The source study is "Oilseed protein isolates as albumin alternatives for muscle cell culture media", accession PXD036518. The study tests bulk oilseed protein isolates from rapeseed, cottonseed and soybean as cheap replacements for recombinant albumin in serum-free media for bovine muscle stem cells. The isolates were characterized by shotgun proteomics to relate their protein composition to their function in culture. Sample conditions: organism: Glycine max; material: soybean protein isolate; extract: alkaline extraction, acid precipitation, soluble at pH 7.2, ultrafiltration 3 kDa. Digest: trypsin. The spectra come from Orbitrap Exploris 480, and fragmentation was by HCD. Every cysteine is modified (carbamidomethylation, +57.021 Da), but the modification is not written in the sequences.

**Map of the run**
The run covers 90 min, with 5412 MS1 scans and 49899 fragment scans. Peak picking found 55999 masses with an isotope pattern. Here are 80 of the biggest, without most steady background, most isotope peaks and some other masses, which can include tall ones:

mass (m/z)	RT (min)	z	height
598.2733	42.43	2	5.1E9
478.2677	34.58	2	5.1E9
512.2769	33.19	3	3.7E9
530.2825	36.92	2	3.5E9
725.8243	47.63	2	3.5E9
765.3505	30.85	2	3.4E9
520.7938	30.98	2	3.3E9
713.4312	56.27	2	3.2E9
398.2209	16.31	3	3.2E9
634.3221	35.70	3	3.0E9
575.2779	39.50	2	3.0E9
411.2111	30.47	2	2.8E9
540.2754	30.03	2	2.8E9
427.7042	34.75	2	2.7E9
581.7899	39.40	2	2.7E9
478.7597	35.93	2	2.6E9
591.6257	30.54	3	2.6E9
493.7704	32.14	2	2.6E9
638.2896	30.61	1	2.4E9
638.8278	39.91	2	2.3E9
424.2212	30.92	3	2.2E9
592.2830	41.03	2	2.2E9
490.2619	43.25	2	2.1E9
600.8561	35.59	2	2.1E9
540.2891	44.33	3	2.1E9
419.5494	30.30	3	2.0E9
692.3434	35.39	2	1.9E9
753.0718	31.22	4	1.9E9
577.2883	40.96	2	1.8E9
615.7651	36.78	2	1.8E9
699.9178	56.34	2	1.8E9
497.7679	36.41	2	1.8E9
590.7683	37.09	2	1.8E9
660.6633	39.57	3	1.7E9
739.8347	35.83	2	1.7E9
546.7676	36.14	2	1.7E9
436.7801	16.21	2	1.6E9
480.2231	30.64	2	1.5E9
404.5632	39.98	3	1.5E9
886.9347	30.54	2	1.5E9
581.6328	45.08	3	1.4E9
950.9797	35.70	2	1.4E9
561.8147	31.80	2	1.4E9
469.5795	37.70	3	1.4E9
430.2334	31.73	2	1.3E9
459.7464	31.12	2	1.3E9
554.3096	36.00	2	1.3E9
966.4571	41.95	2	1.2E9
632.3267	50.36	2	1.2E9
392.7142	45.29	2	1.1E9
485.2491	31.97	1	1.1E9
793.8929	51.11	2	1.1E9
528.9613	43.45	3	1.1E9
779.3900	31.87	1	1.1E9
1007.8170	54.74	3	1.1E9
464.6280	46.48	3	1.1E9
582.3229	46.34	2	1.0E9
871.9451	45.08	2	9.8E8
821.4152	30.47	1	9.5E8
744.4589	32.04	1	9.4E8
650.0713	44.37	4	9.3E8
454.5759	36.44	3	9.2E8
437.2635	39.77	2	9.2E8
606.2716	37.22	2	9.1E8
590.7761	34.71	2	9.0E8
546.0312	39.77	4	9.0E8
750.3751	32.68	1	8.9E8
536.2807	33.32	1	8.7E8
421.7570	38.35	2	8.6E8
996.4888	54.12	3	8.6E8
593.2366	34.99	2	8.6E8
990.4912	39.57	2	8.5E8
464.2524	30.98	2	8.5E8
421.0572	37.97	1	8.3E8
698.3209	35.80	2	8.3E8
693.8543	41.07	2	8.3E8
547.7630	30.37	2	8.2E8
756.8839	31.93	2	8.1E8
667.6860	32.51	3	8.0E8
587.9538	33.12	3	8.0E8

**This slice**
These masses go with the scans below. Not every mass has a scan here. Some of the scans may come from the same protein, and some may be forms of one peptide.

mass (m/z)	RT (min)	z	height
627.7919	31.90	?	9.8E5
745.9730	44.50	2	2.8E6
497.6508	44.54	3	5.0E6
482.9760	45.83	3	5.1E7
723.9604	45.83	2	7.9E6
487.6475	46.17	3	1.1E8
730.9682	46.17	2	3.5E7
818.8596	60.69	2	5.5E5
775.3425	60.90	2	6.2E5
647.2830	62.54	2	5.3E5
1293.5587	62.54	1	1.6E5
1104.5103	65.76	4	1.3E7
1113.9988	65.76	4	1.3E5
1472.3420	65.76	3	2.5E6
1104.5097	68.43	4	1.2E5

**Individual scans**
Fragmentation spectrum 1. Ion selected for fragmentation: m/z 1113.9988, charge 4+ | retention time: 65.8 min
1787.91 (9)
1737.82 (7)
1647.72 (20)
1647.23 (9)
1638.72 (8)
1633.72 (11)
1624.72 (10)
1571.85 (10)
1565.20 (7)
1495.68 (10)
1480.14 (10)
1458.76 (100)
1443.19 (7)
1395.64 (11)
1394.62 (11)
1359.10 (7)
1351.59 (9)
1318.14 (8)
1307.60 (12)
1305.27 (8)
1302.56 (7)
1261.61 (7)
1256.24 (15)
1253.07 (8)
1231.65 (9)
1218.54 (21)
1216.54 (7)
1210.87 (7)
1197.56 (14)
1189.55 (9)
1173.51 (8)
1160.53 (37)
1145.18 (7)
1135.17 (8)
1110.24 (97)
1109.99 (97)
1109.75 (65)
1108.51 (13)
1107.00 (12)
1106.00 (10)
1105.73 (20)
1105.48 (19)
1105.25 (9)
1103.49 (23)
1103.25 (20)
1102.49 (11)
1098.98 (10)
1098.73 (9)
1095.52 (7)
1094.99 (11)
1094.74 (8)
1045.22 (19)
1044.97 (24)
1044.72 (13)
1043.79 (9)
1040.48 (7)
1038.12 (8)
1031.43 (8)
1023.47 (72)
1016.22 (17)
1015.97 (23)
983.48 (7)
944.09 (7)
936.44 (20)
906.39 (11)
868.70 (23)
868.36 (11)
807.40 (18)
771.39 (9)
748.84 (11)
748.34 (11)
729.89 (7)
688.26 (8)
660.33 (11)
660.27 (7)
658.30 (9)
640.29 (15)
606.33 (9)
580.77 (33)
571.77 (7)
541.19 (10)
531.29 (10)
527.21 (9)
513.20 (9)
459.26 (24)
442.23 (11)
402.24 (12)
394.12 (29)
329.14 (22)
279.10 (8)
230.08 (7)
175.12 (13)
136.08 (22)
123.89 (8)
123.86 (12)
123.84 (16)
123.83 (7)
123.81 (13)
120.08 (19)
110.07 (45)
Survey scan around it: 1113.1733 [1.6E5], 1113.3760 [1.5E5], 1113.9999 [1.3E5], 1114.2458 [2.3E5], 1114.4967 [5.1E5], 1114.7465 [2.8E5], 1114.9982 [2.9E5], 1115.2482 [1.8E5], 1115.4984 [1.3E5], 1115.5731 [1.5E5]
Interpreted peaks: no ion series assigned
First choice: no confident match

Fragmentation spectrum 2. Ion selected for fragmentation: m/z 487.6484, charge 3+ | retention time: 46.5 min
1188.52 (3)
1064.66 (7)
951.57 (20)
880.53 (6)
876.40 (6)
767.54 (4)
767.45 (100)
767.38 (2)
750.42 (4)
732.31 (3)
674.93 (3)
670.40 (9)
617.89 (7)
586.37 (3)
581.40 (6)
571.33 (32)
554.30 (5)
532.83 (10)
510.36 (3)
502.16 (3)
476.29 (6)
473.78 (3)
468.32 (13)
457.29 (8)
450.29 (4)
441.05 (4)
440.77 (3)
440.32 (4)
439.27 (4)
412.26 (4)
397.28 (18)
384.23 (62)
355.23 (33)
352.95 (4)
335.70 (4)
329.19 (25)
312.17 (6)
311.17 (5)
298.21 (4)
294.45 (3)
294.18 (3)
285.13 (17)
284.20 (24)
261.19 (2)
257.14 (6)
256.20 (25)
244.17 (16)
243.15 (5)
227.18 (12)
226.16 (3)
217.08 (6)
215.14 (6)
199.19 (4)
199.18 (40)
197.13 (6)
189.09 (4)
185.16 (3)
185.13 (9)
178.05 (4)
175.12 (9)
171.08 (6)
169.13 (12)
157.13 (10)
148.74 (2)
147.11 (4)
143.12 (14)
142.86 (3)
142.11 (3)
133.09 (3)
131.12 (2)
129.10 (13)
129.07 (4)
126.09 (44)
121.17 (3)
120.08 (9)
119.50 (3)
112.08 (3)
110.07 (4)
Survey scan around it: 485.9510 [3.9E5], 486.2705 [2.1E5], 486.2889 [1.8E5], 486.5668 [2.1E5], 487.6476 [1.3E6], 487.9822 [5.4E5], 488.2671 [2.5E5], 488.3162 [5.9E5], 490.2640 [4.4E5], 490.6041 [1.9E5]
Interpreted peaks:
  126.09 immonium K(ac)-NH3
  143.12 immonium K(ac)
  157.13 internal LA-CO
  169.13 internal PV-CO
  175.12 y1
  185.13 internal LA
  197.13 internal PV
  199.18 a2
  226.16 internal KP
  227.18 b2
  243.15 internal NK
  256.20 internal IK[Acetyl]-CO
  284.20 internal IK[Acetyl]
  298.21 internal LAI
  311.17 internal PVN
  312.17 y3-NH3
  329.19 y3
  335.70 y6(2+)
  355.23 internal K[Acetyl]LA
  384.23 y7(2+)
  397.28 b3
  412.26 y11(3+)
  439.27 internal PVNK
  440.77 y8(2+)
  457.29 y4
  468.32 internal IK[Acetyl]LA
  476.29 y9(2+)
  510.36 b4
  532.83 y10(2+)
  554.30 y5-NH3
  571.33 y5
  581.40 b5
  617.89 y11(2+)
  670.40 y6
  750.42 y7-NH3
  767.45 y7
  880.53 y8
  951.57 y9
  1064.66 y10
First choice: IIK[Acetyl]LAIPVNKPGR (confidence 90%)
Protein: Beta-conglycinin beta subunit 2 (CG-4, F7J077)

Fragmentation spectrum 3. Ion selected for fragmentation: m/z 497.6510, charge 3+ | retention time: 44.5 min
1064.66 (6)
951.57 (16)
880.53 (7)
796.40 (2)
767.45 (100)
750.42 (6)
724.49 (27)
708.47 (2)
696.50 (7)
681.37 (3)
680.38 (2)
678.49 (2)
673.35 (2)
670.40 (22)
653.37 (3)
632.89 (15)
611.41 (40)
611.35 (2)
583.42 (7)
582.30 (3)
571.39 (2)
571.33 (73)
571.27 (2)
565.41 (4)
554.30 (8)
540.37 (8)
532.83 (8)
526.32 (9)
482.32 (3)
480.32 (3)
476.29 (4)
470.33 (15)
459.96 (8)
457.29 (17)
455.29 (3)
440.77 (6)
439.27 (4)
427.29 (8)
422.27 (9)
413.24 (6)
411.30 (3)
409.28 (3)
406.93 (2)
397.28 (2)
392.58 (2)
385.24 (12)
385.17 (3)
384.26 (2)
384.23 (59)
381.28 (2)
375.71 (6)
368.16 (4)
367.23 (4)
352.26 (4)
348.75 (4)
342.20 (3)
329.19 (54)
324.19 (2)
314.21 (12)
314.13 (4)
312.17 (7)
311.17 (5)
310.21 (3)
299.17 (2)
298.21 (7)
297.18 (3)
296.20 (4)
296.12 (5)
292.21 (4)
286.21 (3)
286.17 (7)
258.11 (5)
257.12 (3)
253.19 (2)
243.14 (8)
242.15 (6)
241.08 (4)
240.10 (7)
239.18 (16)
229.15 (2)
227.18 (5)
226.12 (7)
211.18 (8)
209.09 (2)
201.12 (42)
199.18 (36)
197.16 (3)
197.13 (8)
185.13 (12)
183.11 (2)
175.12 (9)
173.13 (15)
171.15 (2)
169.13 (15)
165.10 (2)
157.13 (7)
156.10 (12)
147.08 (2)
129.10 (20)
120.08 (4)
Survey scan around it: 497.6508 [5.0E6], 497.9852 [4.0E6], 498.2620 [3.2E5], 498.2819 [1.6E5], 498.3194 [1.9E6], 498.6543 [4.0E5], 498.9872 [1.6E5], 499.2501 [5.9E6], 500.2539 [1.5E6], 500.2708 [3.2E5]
Compared with scan 2, this peptide measures about 30.01 Da heavier. The peaks in common include scan 2's y7, y7(2+), y8, y8(2+), y9, y9(2+), y10 and y10(2+). Moved by the same mass, divided by the ion's charge: scan 2's b3 to 427.29, b4 to 540.37, b5 to 611.41, y11(2+) to 632.89.
Interpreted peaks:
  157.13 internal LA-CO
  165.10 y3(2+)
  169.13 internal PV-CO
  175.12 y1
  185.13 internal LA
  197.13 internal PV
  199.18 a2
  227.18 b2
  229.15 y4(2+)
  243.14 internal NK
  286.17 y5(2+)
  286.21 internal IK[Lactyl]-CO
  298.21 internal LAI
  310.21 internal IPV
  311.17 internal PVN
  312.17 y3-NH3
  314.21 internal IK[Lactyl]
  329.19 y3
  375.71 y7-NH3(2+)
  384.23 y7(2+)
  385.24 internal K[Lactyl]LA
  409.28 b3-H2O
  427.29 b3
  439.27 internal PVNK
  440.77 y8(2+)
  457.29 y4
  459.96 y12(3+)
  476.29 y9(2+)
  532.83 y10(2+)
  540.37 b4
  554.30 y5-NH3
  571.33 y5
  583.42 a5
  611.41 b5
  632.89 y11(2+)
  653.37 y6-NH3
  670.40 y6
  696.50 a6
  724.49 b6
  750.42 y7-NH3
  767.45 y7
  880.53 y8
  951.57 y9
  1064.66 y10
First choice: IIK[Lactyl]LAIPVNKPGR (confidence 75%)
Protein: Beta-conglycinin beta subunit 2 (CG-4, F7J077), if the peptide is right

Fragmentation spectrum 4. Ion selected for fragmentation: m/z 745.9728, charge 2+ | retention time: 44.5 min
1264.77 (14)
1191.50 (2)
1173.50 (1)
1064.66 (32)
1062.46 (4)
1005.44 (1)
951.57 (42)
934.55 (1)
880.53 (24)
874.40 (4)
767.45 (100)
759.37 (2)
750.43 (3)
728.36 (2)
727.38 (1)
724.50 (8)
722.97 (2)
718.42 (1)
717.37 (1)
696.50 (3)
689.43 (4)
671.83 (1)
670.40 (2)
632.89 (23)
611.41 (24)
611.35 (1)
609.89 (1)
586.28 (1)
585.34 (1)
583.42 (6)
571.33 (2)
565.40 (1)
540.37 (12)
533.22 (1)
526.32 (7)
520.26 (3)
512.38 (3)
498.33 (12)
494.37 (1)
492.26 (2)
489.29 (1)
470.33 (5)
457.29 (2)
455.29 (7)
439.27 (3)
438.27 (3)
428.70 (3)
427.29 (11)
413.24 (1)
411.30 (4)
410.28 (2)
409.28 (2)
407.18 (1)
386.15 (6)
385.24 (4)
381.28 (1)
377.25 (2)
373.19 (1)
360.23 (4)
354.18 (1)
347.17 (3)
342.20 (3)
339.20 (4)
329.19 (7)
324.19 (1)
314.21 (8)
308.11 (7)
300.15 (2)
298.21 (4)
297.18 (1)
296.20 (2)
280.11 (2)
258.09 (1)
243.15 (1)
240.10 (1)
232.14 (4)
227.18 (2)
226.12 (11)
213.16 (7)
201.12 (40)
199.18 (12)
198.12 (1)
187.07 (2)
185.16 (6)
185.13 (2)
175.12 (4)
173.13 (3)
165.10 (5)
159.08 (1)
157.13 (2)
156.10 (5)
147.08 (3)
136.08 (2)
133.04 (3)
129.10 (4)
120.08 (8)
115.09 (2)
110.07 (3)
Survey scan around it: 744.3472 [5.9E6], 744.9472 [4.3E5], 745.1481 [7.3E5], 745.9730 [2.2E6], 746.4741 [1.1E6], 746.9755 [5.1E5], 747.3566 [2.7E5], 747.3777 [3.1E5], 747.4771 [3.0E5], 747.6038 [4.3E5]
Relative to scan 2, this peptide measures about 30.01 Da heavier. The peaks in common include that scan's y3, y4, y5, y6, y7, y8, y9 and y10. Shifted by that mass, divided by the ion's charge: scan 2's b3 to 427.29, b4 to 540.37, b5 to 611.41, y11(2+) to 632.89.
Interpreted peaks:
  157.13 internal LA-CO
  175.12 y1
  185.13 internal LA
  199.18 a2
  227.18 b2
  232.14 y2
  243.15 internal NK
  298.21 internal LAI
  314.21 internal IK[Lactyl]
  329.19 y3
  385.24 internal K[Lactyl]LA
  409.28 b3-H2O
  427.29 b3
  439.27 internal PVNK
  457.29 y4
  498.33 internal IK[Lactyl]LA
  512.38 a4
  540.37 b4
  571.33 y5
  583.42 a5
  611.41 b5
  632.89 y11(2+)
  670.40 y6
  689.43 y12(2+)
  696.50 a6
  724.50 b6
  750.43 y7-NH3
  767.45 y7
  880.53 y8
  934.55 y9-NH3
  951.57 y9
  1064.66 y10
  1264.77 y11
First choice: IIK[Lactyl]LAIPVNKPGR (confidence 75%)
Protein: Beta-conglycinin beta subunit 2 (CG-4, F7J077), if the peptide is right

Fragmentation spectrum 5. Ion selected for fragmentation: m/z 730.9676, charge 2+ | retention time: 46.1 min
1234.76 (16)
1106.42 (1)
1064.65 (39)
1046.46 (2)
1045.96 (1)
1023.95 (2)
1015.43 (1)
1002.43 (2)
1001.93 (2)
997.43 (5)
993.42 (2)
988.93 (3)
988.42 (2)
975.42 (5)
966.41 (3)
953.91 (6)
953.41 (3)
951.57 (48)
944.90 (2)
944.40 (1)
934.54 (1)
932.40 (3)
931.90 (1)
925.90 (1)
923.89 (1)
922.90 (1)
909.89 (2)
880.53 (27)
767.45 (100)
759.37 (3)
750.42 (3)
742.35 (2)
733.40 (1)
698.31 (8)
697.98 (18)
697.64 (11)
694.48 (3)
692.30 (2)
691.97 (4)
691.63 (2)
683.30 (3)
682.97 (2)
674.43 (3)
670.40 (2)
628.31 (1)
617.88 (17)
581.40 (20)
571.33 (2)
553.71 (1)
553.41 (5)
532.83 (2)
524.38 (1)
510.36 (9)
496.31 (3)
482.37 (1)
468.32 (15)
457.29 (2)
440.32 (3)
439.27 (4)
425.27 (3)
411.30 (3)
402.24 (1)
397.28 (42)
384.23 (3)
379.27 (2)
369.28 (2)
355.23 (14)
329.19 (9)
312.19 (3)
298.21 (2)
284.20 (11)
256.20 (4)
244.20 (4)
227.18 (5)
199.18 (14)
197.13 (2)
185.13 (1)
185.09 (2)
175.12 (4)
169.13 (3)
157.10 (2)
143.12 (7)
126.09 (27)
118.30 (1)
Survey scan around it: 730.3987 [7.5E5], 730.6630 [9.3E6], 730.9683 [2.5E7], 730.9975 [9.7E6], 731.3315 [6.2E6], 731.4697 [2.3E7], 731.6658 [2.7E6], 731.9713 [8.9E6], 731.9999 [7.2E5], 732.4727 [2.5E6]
Same neutral mass as scan 2, at another charge and at about the same time. Shared peaks include scan 2's y6, y7, y7(2+), y8, y9, y10, y10(2+) and y11(2+).
Interpreted peaks:
  126.09 immonium K(ac)-NH3
  143.12 immonium K(ac)
  169.13 internal PV-CO
  175.12 y1
  185.13 internal LA
  197.13 internal PV
  199.18 a2
  227.18 b2
  256.20 internal IK[Acetyl]-CO
  284.20 internal IK[Acetyl]
  298.21 internal LAI
  329.19 y3
  355.23 internal K[Acetyl]LA
  369.28 a3
  379.27 b3-H2O
  384.23 y7(2+)
  397.28 b3
  439.27 internal PVNK
  457.29 y4
  468.32 internal IK[Acetyl]LA
  482.37 a4
  510.36 b4
  532.83 y10(2+)
  553.41 a5
  571.33 y5
  581.40 b5
  617.88 y11(2+)
  670.40 y6
  674.43 y12(2+)
  694.48 b6
  750.42 y7-NH3
  767.45 y7
  880.53 y8
  934.54 y9-NH3
  951.57 y9
  1064.65 y10
  1234.76 y11
First choice: IIK[Acetyl]LAIPVNKPGR (confidence 90%)
Protein: Beta-conglycinin beta subunit 2 (CG-4, F7J077)

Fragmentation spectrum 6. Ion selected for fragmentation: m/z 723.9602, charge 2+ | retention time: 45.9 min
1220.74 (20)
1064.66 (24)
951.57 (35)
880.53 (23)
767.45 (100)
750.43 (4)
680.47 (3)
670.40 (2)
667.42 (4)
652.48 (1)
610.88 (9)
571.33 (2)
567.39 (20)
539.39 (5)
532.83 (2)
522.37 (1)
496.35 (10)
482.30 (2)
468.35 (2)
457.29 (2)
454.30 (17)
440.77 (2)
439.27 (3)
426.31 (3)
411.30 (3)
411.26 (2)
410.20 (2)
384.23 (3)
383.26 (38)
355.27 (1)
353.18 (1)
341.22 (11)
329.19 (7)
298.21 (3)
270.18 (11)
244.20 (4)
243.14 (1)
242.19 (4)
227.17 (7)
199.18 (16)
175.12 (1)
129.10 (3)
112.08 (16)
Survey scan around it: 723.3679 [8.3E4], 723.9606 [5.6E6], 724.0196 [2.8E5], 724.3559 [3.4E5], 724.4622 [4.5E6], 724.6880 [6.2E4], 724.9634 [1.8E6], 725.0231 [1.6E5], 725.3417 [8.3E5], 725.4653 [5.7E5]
Compared with scan 5, the neutral mass is about 14.01 Da lighter. Recurring here: scan 5's y5, y6, y7, y7(2+), y8, y9, y10 and y10(2+). Moved by the same mass: that scan's b3 to 383.26, b4 to 496.35, b5 to 567.39, b6 to 680.47, y11 to 1220.74.
Interpreted peaks:
  175.12 y1
  199.18 a2
  227.17 b2
  242.19 internal IK[Formyl]-CO
  243.14 internal NK
  270.18 internal IK[Formyl]
  298.21 internal LAI
  329.19 y3
  341.22 internal K[Formyl]LA
  355.27 a3
  383.26 b3
  384.23 y7(2+)
  439.27 internal PVNK
  440.77 y8(2+)
  454.30 internal IK[Formyl]LA
  457.29 y4
  468.35 a4
  496.35 b4
  532.83 y10(2+)
  539.39 a5
  567.39 b5
  571.33 y5
  610.88 y11(2+)
  667.42 y12(2+)
  670.40 y6
  680.47 b6
  750.43 y7-NH3
  767.45 y7
  880.53 y8
  951.57 y9
  1064.66 y10
  1220.74 y11
First choice: IIK[Formyl]LAIPVNKPGR (confidence 90%)
Protein: Beta-conglycinin beta subunit 2 (CG-4, F7J077)

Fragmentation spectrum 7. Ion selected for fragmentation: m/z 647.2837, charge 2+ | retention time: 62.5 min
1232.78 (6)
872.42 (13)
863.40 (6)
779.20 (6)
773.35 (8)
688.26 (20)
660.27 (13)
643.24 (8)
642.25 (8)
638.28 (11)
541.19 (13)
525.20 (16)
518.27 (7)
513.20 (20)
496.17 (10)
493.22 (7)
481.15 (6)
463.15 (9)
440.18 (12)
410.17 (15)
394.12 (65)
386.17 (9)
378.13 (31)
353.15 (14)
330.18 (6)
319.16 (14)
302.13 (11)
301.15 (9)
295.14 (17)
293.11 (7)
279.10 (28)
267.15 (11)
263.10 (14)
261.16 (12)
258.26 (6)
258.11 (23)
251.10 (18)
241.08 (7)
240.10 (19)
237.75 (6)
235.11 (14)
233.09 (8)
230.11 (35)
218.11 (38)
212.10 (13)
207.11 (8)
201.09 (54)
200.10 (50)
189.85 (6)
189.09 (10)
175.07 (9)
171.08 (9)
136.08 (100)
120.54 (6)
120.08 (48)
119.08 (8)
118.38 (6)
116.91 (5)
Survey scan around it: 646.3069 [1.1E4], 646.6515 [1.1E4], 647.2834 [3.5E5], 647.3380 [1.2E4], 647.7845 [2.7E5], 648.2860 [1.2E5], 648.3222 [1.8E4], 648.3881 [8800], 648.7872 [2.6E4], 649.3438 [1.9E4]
Interpreted peaks:
  120.08 immonium F
  136.08 immonium Y
  171.08 internal ST-H2O
  175.07 internal SS
  189.09 internal ST
  200.10 y2-H2O
  201.09 y2-NH3
  212.10 internal TQ-H2O
  218.11 y2
  230.11 internal TQ
  235.11 internal DF-CO
  251.10 a2
  261.16 internal FL
  263.10 internal DF
  267.15 internal FF-CO
  279.10 b2
  295.14 internal FF
  301.15 y3-H2O
  302.13 y3-NH3
  319.16 y3
  378.13 internal DDF
  394.12 b3
  410.17 internal DFF
  493.22 y5
  513.20 a4
  525.20 internal DDFF
  541.19 b4
  638.28 parent-H2O(2+)
  660.27 a5
  688.26 b5
First choice: YDDFFLSSTQA (confidence 99%)
Protein: Beta-conglycinin beta subunit 2 (CG-4, F7J077)

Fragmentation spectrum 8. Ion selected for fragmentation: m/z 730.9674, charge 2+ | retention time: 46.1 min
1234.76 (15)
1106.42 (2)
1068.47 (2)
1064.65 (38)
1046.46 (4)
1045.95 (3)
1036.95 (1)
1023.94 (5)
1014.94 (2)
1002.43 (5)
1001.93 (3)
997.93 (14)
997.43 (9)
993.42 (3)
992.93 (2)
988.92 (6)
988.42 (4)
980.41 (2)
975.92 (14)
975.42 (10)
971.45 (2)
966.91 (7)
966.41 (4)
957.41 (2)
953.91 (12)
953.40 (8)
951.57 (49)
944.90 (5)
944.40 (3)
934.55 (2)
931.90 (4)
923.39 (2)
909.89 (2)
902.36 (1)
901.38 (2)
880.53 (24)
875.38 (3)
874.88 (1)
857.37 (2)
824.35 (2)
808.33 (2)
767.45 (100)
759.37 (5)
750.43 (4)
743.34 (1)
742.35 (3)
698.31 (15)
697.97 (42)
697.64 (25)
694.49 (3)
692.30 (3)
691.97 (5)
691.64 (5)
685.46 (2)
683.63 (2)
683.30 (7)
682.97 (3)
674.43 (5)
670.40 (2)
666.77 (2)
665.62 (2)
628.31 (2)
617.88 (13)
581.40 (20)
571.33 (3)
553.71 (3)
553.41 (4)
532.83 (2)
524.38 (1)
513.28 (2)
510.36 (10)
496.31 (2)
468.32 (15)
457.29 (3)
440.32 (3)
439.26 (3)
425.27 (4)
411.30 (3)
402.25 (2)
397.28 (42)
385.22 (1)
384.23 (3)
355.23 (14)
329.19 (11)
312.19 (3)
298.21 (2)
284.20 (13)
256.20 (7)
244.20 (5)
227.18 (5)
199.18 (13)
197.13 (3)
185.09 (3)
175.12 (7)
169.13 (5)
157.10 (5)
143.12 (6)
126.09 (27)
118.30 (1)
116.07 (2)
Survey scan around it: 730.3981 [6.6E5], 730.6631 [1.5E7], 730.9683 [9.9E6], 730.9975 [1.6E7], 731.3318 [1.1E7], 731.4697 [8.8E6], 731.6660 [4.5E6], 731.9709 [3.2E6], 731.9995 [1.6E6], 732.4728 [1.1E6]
The same precursor as scan 5 and at about the same time. The peaks in common include scan 5's y7(2+), y8, y9, y10, y10(2+), y11, y11(2+) and y12(2+).
Interpreted peaks:
  126.09 immonium K(ac)-NH3
  143.12 immonium K(ac)
  169.13 internal PV-CO
  175.12 y1
  197.13 internal PV
  199.18 a2
  227.18 b2
  256.20 internal IK[Acetyl]-CO
  284.20 internal IK[Acetyl]
  298.21 internal LAI
  329.19 y3
  355.23 internal K[Acetyl]LA
  384.23 y7(2+)
  397.28 b3
  439.26 internal PVNK
  457.29 y4
  468.32 internal IK[Acetyl]LA
  510.36 b4
  532.83 y10(2+)
  553.41 a5
  571.33 y5
  581.40 b5
  617.88 y11(2+)
  670.40 y6
  674.43 y12(2+)
  694.49 b6
  750.43 y7-NH3
  767.45 y7
  880.53 y8
  934.55 y9-NH3
  951.57 y9
  1064.65 y10
  1234.76 y11
First choice: IIK[Acetyl]LAIPVNKPGR (confidence 90%)
Protein: Beta-conglycinin beta subunit 2 (CG-4, F7J077)

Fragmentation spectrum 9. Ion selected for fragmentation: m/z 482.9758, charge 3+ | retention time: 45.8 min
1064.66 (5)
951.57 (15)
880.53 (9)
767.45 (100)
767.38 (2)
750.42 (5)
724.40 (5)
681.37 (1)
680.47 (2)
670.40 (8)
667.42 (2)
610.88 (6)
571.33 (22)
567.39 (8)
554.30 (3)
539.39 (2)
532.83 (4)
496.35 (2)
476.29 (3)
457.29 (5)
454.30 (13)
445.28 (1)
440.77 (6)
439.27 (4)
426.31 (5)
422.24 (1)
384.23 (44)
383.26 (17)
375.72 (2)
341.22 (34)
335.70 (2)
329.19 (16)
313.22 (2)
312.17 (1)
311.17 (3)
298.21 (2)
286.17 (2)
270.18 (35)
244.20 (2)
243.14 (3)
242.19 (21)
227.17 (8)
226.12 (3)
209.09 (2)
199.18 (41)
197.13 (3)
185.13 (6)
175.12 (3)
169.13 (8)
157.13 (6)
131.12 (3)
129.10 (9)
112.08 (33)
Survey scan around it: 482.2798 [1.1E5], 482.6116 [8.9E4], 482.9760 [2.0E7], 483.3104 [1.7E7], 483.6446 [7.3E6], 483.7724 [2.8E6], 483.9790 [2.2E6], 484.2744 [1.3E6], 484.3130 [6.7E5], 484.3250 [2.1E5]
Same neutral mass as scan 6, at another charge and at about the same time. Shared peaks include scan 6's y7(2+), y8, y8(2+), y9, y10, y10(2+), y11(2+) and y12(2+).
Interpreted peaks:
  157.13 internal LA-CO
  169.13 internal PV-CO
  175.12 y1
  185.13 internal LA
  197.13 internal PV
  199.18 a2
  227.17 b2
  242.19 internal IK[Formyl]-CO
  243.14 internal NK
  270.18 internal IK[Formyl]
  286.17 y5(2+)
  298.21 internal LAI
  311.17 internal PVN
  312.17 y3-NH3
  329.19 y3
  335.70 y6(2+)
  341.22 internal K[Formyl]LA
  375.72 y7-NH3(2+)
  383.26 b3
  384.23 y7(2+)
  439.27 internal PVNK
  440.77 y8(2+)
  445.28 y12(3+)
  454.30 internal IK[Formyl]LA
  457.29 y4
  476.29 y9(2+)
  496.35 b4
  532.83 y10(2+)
  539.39 a5
  554.30 y5-NH3
  567.39 b5
  571.33 y5
  610.88 y11(2+)
  667.42 y12(2+)
  670.40 y6
  680.47 b6
  750.42 y7-NH3
  767.45 y7
  880.53 y8
  951.57 y9
  1064.66 y10
First choice: IIK[Formyl]LAIPVNKPGR (confidence 90%)
Protein: Beta-conglycinin beta subunit 2 (CG-4, F7J077)

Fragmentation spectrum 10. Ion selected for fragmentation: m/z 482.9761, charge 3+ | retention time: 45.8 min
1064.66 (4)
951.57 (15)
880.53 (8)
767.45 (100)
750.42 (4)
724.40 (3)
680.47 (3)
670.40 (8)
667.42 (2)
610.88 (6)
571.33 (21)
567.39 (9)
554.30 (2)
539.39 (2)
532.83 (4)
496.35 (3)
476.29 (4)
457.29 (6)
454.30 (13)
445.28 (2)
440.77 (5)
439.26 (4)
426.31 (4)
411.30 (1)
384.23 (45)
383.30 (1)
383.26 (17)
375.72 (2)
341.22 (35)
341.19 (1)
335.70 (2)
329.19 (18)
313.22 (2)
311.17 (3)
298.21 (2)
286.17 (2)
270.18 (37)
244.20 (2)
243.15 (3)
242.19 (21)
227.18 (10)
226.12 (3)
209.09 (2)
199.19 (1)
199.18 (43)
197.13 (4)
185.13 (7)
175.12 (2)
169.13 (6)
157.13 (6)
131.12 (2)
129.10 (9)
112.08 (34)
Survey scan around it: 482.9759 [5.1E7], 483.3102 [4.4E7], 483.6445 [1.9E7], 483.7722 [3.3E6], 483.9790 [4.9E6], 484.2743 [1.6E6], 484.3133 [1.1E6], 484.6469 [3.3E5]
The same neutral mass as scan 6, at another charge and at about the same time. The peaks in common include scan 6's y7(2+), y8, y8(2+), y9, y10, y10(2+), y11(2+) and y12(2+).
Interpreted peaks:
  157.13 internal LA-CO
  169.13 internal PV-CO
  175.12 y1
  185.13 internal LA
  197.13 internal PV
  199.18 a2
  227.18 b2
  242.19 internal IK[Formyl]-CO
  243.15 internal NK
  270.18 internal IK[Formyl]
  286.17 y5(2+)
  298.21 internal LAI
  311.17 internal PVN
  329.19 y3
  335.70 y6(2+)
  341.22 internal K[Formyl]LA
  375.72 y7-NH3(2+)
  383.26 b3
  384.23 y7(2+)
  439.26 internal PVNK
  440.77 y8(2+)
  445.28 y12(3+)
  454.30 internal IK[Formyl]LA
  457.29 y4
  476.29 y9(2+)
  496.35 b4
  532.83 y10(2+)
  539.39 a5
  554.30 y5-NH3
  567.39 b5
  571.33 y5
  610.88 y11(2+)
  667.42 y12(2+)
  670.40 y6
  680.47 b6
  750.42 y7-NH3
  767.45 y7
  880.53 y8
  951.57 y9
  1064.66 y10
First choice: IIK[Formyl]LAIPVNKPGR (confidence 90%)
Protein: Beta-conglycinin beta subunit 2 (CG-4, F7J077)

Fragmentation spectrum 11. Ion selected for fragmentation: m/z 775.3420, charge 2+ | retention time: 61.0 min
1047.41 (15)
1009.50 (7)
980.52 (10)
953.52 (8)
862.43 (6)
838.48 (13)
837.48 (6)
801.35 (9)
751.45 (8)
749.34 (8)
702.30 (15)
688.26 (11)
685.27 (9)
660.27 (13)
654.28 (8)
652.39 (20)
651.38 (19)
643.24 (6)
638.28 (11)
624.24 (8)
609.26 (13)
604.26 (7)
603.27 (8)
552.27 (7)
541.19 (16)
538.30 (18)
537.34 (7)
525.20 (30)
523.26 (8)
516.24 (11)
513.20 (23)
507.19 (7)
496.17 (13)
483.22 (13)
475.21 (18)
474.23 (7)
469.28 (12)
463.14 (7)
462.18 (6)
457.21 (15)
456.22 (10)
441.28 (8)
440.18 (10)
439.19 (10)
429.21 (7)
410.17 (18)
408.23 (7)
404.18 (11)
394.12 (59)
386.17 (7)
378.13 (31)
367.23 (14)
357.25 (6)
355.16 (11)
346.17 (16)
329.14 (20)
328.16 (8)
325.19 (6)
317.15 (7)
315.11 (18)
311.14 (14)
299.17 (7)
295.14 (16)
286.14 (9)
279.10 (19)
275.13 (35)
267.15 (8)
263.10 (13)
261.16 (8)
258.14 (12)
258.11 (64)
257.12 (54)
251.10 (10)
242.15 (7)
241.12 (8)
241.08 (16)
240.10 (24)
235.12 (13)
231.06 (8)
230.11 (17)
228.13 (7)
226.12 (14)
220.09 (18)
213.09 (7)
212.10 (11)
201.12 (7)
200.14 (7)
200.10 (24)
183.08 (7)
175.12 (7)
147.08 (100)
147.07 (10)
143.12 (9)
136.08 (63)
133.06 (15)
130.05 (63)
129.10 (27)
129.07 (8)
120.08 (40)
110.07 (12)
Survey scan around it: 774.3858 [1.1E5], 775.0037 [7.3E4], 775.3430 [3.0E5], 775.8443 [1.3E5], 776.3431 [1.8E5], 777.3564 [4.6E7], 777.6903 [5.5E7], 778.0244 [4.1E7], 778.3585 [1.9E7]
Against scan 7, this peptide measures about 256.12 Da heavier. The peaks in common include that scan's b2, b3, b4 and b5. Shifted by that mass: that scan's y2 to 474.23 (y4 here), y5 to 749.34 (y7 here).
Interpreted peaks:
  120.08 immonium F
  129.07 y1-H2O
  130.05 y1-NH3
  136.08 immonium Y
  147.08 y1
  251.10 a2
  257.12 y2-H2O
  258.11 y2-NH3
  275.13 y2
  279.10 b2
  317.15 internal STQ
  328.16 y3-H2O
  329.14 y3-NH3
  346.17 y3
  378.13 internal DDF
  394.12 b3
  404.18 internal SSTQ
  408.23 internal FFL
  410.17 internal DFF
  429.21 internal TQAQ
  456.22 y4-H2O
  457.21 y4-NH3
  474.23 y4
  513.20 a4
  523.26 internal DFFL
  525.20 internal DDFF
  541.19 b4
  660.27 a5
  688.26 b5
  749.34 y7
  801.35 b6
  862.43 y8
  1009.50 y9
First choice: YDDFFLSSTQAQQ (confidence 99%)
Protein: Beta-conglycinin beta subunit 2 (CG-4, F7J077)

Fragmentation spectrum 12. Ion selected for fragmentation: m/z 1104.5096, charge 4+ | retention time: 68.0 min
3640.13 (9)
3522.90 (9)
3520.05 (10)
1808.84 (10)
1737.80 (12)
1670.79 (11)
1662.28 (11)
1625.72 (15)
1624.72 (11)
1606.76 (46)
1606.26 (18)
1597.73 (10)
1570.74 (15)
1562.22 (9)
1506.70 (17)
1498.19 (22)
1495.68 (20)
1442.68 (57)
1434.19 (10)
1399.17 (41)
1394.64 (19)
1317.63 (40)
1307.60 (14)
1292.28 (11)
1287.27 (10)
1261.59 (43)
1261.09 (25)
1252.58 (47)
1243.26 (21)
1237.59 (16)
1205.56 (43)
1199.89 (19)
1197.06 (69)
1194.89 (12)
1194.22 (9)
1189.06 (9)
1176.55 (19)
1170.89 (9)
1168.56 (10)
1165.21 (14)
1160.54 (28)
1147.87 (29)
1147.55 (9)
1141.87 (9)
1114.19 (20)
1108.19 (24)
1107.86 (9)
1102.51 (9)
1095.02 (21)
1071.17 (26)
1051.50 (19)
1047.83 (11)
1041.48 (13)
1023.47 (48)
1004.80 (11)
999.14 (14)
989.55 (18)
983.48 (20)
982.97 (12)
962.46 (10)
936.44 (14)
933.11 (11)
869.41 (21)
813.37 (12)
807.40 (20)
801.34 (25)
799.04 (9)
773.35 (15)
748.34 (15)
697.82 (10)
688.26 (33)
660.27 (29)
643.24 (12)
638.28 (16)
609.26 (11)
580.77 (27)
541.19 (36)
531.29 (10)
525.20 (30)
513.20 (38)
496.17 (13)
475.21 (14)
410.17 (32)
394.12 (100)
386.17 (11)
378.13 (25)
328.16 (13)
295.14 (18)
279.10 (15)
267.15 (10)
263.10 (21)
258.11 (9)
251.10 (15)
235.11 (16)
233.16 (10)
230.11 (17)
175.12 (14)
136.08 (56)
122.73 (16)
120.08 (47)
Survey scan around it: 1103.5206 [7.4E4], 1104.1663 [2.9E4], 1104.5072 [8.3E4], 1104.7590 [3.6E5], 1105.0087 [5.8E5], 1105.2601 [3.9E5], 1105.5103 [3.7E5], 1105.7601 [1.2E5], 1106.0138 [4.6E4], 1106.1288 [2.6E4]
Relative to scan 11, the neutral mass is about 2865.34 Da heavier. Recurring here: that scan's b2, b3, b4, b5 and b6.
Interpreted peaks:
  120.08 immonium F
  136.08 immonium Y
  175.12 y1
  230.11 internal TQ
  235.11 internal FS
  251.10 a2
  263.10 internal DF
  267.15 internal FF-CO
  279.10 b2
  295.14 internal FF
  328.16 internal QAQ
  378.13 internal DDF
  394.12 b3
  410.17 internal DFF
  513.20 a4
  525.20 internal DDFF
  531.29 y4
  541.19 b4
  580.77 y9(2+)
  660.27 a5
  688.26 b5
  697.82 y11(2+)
  748.34 y12(2+)
  773.35 a6
  801.34 b6
  807.40 y6
  869.41 y14(2+)
  933.11 y23(3+)
  936.44 y7
  982.97 y16(2+)
  983.48 y16(2+) 13C
  1004.80 y25(3+)
  1023.47 y8
  1051.50 y17(2+)
  1071.17 y27(3+)
  1095.02 y18(2+)
  1147.55 y29(3+)
  1160.54 y9
  1168.56 y19(2+)
  1176.55 y30(3+)
  1197.06 y20(2+)
  1205.56 y31(3+)
  1243.26 y32(3+)
  1252.58 b32(3+)
  1261.09 y21(2+)
  1261.59 y21(2+) 13C
  1292.28 y33(3+)
  1307.60 y10
  1317.63 y22(2+)
  1394.64 y11
  1399.17 y23(2+)
  1434.19 y24-NH3(2+)
  1442.68 y24(2+)
  1495.68 y12
  1498.19 y25-NH3(2+)
  1506.70 y25(2+)
  1562.22 y26-NH3(2+)
  1570.74 y26(2+)
  1597.73 y27-NH3(2+)
  1606.26 y27(2+)
  1606.76 y27(2+) 13C
  1624.72 y13
  1625.72 y13 13C
  1737.80 y14
First choice: YDDFFLSSTQAQQSYLQGFSHNILETSFHSEFEEINR (confidence 99%)
Protein: Beta-conglycinin beta subunit 2 (CG-4, F7J077)

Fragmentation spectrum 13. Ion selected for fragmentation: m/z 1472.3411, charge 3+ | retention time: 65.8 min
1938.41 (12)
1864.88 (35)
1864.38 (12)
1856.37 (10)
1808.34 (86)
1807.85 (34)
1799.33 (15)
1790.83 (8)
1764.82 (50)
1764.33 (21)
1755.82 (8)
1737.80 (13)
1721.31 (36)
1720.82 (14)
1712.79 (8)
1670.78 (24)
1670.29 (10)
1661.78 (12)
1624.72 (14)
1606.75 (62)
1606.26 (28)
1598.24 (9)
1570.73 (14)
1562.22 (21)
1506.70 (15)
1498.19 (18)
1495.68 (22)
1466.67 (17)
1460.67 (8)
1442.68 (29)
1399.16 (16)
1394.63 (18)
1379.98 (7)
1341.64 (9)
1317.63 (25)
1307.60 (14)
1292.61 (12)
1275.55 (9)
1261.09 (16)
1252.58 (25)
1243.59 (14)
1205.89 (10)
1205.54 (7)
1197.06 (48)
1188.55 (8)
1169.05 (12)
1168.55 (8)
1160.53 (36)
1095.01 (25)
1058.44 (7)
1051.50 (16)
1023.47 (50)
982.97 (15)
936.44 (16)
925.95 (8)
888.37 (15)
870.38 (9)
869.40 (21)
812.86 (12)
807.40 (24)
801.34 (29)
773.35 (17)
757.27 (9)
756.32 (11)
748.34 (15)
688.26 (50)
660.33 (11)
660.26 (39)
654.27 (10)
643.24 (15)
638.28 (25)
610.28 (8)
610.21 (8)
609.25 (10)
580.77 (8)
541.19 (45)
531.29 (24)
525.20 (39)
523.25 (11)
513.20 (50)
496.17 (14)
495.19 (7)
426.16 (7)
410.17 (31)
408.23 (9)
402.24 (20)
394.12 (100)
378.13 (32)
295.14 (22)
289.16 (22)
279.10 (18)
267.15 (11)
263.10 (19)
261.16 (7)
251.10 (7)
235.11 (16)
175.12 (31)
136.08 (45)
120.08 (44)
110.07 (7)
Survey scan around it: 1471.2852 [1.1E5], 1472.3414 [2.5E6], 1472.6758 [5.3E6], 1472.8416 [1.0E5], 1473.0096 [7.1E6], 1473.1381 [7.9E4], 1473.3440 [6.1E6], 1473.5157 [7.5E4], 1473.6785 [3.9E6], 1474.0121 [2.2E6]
The same neutral mass as scan 12, at another charge, but 2 min earlier. Shared peaks include that scan's y20(2+), y21(2+), y22(2+), y23(2+), y24(2+), y25(2+), y26(2+) and y27(2+).
Interpreted peaks:
  110.07 immonium H
  120.08 immonium F
  136.08 immonium Y
  175.12 y1
  235.11 internal FS
  251.10 a2
  261.16 internal FL
  263.10 internal DF
  267.15 internal FF-CO
  279.10 b2
  289.16 y2
  295.14 internal FF
  378.13 internal DDF
  394.12 b3
  402.24 y3
  408.23 internal FFL
  410.17 internal DFF
  513.20 a4
  523.25 internal DFFL
  525.20 internal DDFF
  531.29 y4
  541.19 b4
  580.77 y9(2+)
  660.26 a5
  660.33 y5
  688.26 b5
  748.34 y12(2+)
  773.35 a6
  801.34 b6
  807.40 y6
  812.86 y13(2+)
  869.40 y14(2+)
  888.37 b7
  925.95 y15(2+)
  936.44 y7
  982.97 y16(2+)
  1023.47 y8
  1051.50 y17(2+)
  1058.44 b9-H2O
  1095.01 y18(2+)
  1160.53 y9
  1168.55 y19(2+)
  1169.05 y19(2+) 13C
  1188.55 y20-NH3(2+)
  1197.06 y20(2+)
  1252.58 y21-NH3(2+)
  1261.09 y21(2+)
  1275.55 b11
  1307.60 y10
  1317.63 y22(2+)
  1394.63 y11
  1399.16 y23(2+)
  1442.68 y24(2+)
  1460.67 b25(2+)
  1466.67 parent-NH3(3+)
  1495.68 y12
  1498.19 y25-NH3(2+)
  1506.70 y25(2+)
  1562.22 y26-NH3(2+)
  1570.73 y26(2+)
  1606.26 y27(2+)
  1606.75 y27(2+) 13C
  1624.72 y13
  1661.78 y28-NH3(2+)
  1670.29 y28(2+)
  1670.78 y28(2+) 13C
  1737.80 y14
  1755.82 y30-NH3(2+)
  1764.33 y30(2+)
  1764.82 y30(2+) 13C
  1799.33 y31-NH3(2+)
  1807.85 y31(2+)
  1808.34 y31(2+) 13C
  1864.38 y32(2+)
  1864.88 y32(2+) 13C
First choice: YDDFFLSSTQAQQSYLQGFSHNILETSFHSEFEEINR (confidence 99%)
Protein: Beta-conglycinin beta subunit 2 (CG-4, F7J077)

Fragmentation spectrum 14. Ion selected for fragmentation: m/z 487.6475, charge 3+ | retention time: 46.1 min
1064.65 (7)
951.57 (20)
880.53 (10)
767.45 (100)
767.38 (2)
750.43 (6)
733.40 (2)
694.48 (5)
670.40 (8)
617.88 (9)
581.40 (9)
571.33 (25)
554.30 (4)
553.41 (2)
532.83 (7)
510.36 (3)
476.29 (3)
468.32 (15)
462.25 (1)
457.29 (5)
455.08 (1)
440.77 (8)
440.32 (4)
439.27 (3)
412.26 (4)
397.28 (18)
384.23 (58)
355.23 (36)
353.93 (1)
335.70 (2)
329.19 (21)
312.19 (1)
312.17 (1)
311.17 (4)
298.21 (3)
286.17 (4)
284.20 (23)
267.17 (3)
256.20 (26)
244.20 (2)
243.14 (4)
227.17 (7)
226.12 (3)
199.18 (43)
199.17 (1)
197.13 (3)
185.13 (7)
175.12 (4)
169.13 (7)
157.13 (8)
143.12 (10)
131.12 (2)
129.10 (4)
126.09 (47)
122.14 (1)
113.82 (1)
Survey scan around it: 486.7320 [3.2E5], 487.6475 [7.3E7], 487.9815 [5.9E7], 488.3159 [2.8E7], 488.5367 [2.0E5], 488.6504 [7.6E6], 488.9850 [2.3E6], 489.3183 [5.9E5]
Same neutral mass as scan 5, in a different charge state and at about the same time. Shared peaks include scan 5's y6, y7, y7(2+), y8, y9, y10, y10(2+) and y11(2+).
Interpreted peaks:
  126.09 immonium K(ac)-NH3
  143.12 immonium K(ac)
  157.13 internal LA-CO
  169.13 internal PV-CO
  175.12 y1
  185.13 internal LA
  197.13 internal PV
  199.18 a2
  227.17 b2
  243.14 internal NK
  256.20 internal IK[Acetyl]-CO
  284.20 internal IK[Acetyl]
  286.17 y5(2+)
  298.21 internal LAI
  311.17 internal PVN
  312.17 y3-NH3
  329.19 y3
  335.70 y6(2+)
  355.23 internal K[Acetyl]LA
  384.23 y7(2+)
  397.28 b3
  412.26 y11(3+)
  439.27 internal PVNK
  440.77 y8(2+)
  457.29 y4
  468.32 internal IK[Acetyl]LA
  476.29 y9(2+)
  510.36 b4
  532.83 y10(2+)
  553.41 a5
  554.30 y5-NH3
  571.33 y5
  581.40 b5
  617.88 y11(2+)
  670.40 y6
  694.48 b6
  750.43 y7-NH3
  767.45 y7
  880.53 y8
  951.57 y9
  1064.65 y10
First choice: IIK[Acetyl]LAIPVNKPGR (confidence 90%)
Protein: Beta-conglycinin beta subunit 2 (CG-4, F7J077)

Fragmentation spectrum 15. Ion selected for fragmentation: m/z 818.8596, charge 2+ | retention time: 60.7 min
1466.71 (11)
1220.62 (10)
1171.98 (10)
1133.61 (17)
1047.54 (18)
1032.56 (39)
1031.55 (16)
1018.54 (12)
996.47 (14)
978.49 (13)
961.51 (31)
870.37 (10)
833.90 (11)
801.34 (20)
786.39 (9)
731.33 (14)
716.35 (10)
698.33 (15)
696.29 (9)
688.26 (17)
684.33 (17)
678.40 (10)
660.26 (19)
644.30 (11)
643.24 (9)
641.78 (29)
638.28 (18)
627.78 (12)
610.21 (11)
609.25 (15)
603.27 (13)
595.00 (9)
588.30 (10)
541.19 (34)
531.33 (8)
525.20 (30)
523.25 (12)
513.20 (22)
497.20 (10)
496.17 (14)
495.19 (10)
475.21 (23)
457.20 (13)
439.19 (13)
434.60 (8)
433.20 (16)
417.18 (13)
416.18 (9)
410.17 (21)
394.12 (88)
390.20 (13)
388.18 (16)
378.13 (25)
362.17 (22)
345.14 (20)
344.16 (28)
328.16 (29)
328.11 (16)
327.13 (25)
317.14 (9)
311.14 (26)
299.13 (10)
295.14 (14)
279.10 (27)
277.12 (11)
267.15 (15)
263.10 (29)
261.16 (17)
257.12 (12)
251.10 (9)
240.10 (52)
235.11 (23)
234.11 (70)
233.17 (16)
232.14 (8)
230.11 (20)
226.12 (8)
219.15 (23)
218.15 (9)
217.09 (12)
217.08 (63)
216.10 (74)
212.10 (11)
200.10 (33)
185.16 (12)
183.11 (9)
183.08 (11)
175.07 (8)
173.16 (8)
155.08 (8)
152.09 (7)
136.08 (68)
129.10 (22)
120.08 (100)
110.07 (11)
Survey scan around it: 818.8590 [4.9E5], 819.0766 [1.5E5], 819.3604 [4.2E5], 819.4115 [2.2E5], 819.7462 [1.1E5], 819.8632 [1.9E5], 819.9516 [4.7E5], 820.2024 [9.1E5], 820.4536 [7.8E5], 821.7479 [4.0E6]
Compared with scan 11, the neutral mass is about 87.04 Da heavier. Shared peaks include scan 11's b2, b3, b4, b5 and b6. Moved by the same mass: that scan's y1 to 234.11 (y2 here), y2 to 362.17 (y3 here), y3 to 433.20 (y4 here).
Interpreted peaks:
  120.08 immonium F
  136.08 immonium Y
  216.10 y2-H2O
  217.08 y2-NH3
  234.11 y2
  251.10 a2
  279.10 b2
  299.13 internal STQ-H2O
  317.14 internal STQ
  328.16 internal QAQ
  344.16 y3-H2O
  345.14 y3-NH3
  362.17 y3
  378.13 internal DDF
  388.18 internal STQA
  394.12 b3
  410.17 internal DFF
  416.18 y4-NH3
  433.20 y4
  513.20 a4
  523.25 internal DFFL
  525.20 internal DDFF
  541.19 b4
  644.30 y6-H2O
  660.26 a5
  688.26 b5
  731.33 y7-H2O
  801.34 b6
  870.37 b7-H2O
First choice: YDDFFLSSTQAQQS (confidence 99%)
Protein: Beta-conglycinin beta subunit 2 (CG-4, F7J077)

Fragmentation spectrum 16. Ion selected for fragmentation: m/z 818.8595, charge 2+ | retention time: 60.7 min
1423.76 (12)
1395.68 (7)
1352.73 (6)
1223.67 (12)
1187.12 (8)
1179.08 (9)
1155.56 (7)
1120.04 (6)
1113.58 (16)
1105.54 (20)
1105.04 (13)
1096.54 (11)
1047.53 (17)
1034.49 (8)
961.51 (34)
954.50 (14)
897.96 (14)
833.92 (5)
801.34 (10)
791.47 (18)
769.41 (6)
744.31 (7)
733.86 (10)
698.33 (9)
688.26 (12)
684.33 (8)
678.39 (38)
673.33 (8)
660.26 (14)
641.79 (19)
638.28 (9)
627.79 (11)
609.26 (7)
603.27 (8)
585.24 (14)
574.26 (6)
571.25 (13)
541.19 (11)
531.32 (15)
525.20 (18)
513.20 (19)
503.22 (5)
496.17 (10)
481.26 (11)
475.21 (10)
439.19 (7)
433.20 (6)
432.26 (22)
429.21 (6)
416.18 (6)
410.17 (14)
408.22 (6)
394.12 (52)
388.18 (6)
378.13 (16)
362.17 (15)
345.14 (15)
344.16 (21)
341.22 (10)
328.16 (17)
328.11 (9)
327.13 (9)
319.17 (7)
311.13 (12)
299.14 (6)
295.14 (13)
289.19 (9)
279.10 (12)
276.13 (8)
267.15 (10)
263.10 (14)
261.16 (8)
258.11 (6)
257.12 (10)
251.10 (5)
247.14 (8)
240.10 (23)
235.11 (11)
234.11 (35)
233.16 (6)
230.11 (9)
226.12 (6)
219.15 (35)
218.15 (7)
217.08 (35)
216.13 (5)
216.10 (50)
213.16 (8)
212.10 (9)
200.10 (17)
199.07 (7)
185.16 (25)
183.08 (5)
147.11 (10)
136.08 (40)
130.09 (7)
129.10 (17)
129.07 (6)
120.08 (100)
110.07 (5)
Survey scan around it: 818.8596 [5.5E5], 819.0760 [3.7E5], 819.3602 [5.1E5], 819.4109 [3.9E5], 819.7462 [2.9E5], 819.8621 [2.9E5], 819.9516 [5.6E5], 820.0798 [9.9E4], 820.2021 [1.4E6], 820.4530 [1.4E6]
The same precursor as scan 15 and at about the same time. Shared peaks include scan 15's b2, b3, b4, b5, b6, y2, y3 and y4.
Interpreted peaks:
  120.08 immonium F
  136.08 immonium Y
  216.10 y2-H2O
  217.08 y2-NH3
  234.11 y2
  251.10 a2
  279.10 b2
  328.16 internal QAQ
  344.16 y3-H2O
  345.14 y3-NH3
  362.17 y3
  378.13 internal DDF
  388.18 internal STQA
  394.12 b3
  408.22 internal FFL
  410.17 internal DFF
  416.18 y4-NH3
  429.21 internal TQAQ
  433.20 y4
  513.20 a4
  525.20 internal DDFF
  541.19 b4
  660.26 a5
  688.26 b5
  801.34 b6
First choice: YDDFFLSSTQAQQS (confidence 99%)
Protein: Beta-conglycinin beta subunit 2 (CG-4, F7J077)

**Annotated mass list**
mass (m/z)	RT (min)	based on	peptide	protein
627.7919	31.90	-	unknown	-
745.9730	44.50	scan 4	IIK[Lactyl]LAIPVNKPGR (uncertain)	CG-4, if the peptide is right
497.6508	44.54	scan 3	IIK[Lactyl]LAIPVNKPGR (uncertain)	CG-4, if the peptide is right
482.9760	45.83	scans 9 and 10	IIK[Formyl]LAIPVNKPGR	CG-4
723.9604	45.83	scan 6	IIK[Formyl]LAIPVNKPGR	CG-4
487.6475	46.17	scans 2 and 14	IIK[Acetyl]LAIPVNKPGR	CG-4
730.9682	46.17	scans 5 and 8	IIK[Acetyl]LAIPVNKPGR	CG-4
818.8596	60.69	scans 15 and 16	YDDFFLSSTQAQQS	CG-4
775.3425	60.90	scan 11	YDDFFLSSTQAQQ	CG-4
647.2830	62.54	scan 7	YDDFFLSSTQA	CG-4
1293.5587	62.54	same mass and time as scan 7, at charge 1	YDDFFLSSTQA	CG-4
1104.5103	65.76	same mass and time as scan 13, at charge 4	YDDFFLSSTQAQQSYLQGFSHNILETSFHSEFEEINR	CG-4
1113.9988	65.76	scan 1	unknown	-
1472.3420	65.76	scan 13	YDDFFLSSTQAQQSYLQGFSHNILETSFHSEFEEINR	CG-4
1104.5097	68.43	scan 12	YDDFFLSSTQAQQSYLQGFSHNILETSFHSEFEEINR	CG-4

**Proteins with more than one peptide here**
- Scans 2, 5, 6, 7, 8, 9, 10, 11, 12, 13, 14, 15 and 16: 5 peptides of Beta-conglycinin beta subunit 2 (CG-4, F7J077). These scans cover residues 145-194 of its 439 residues. Scans 3 and 4 may belong here too.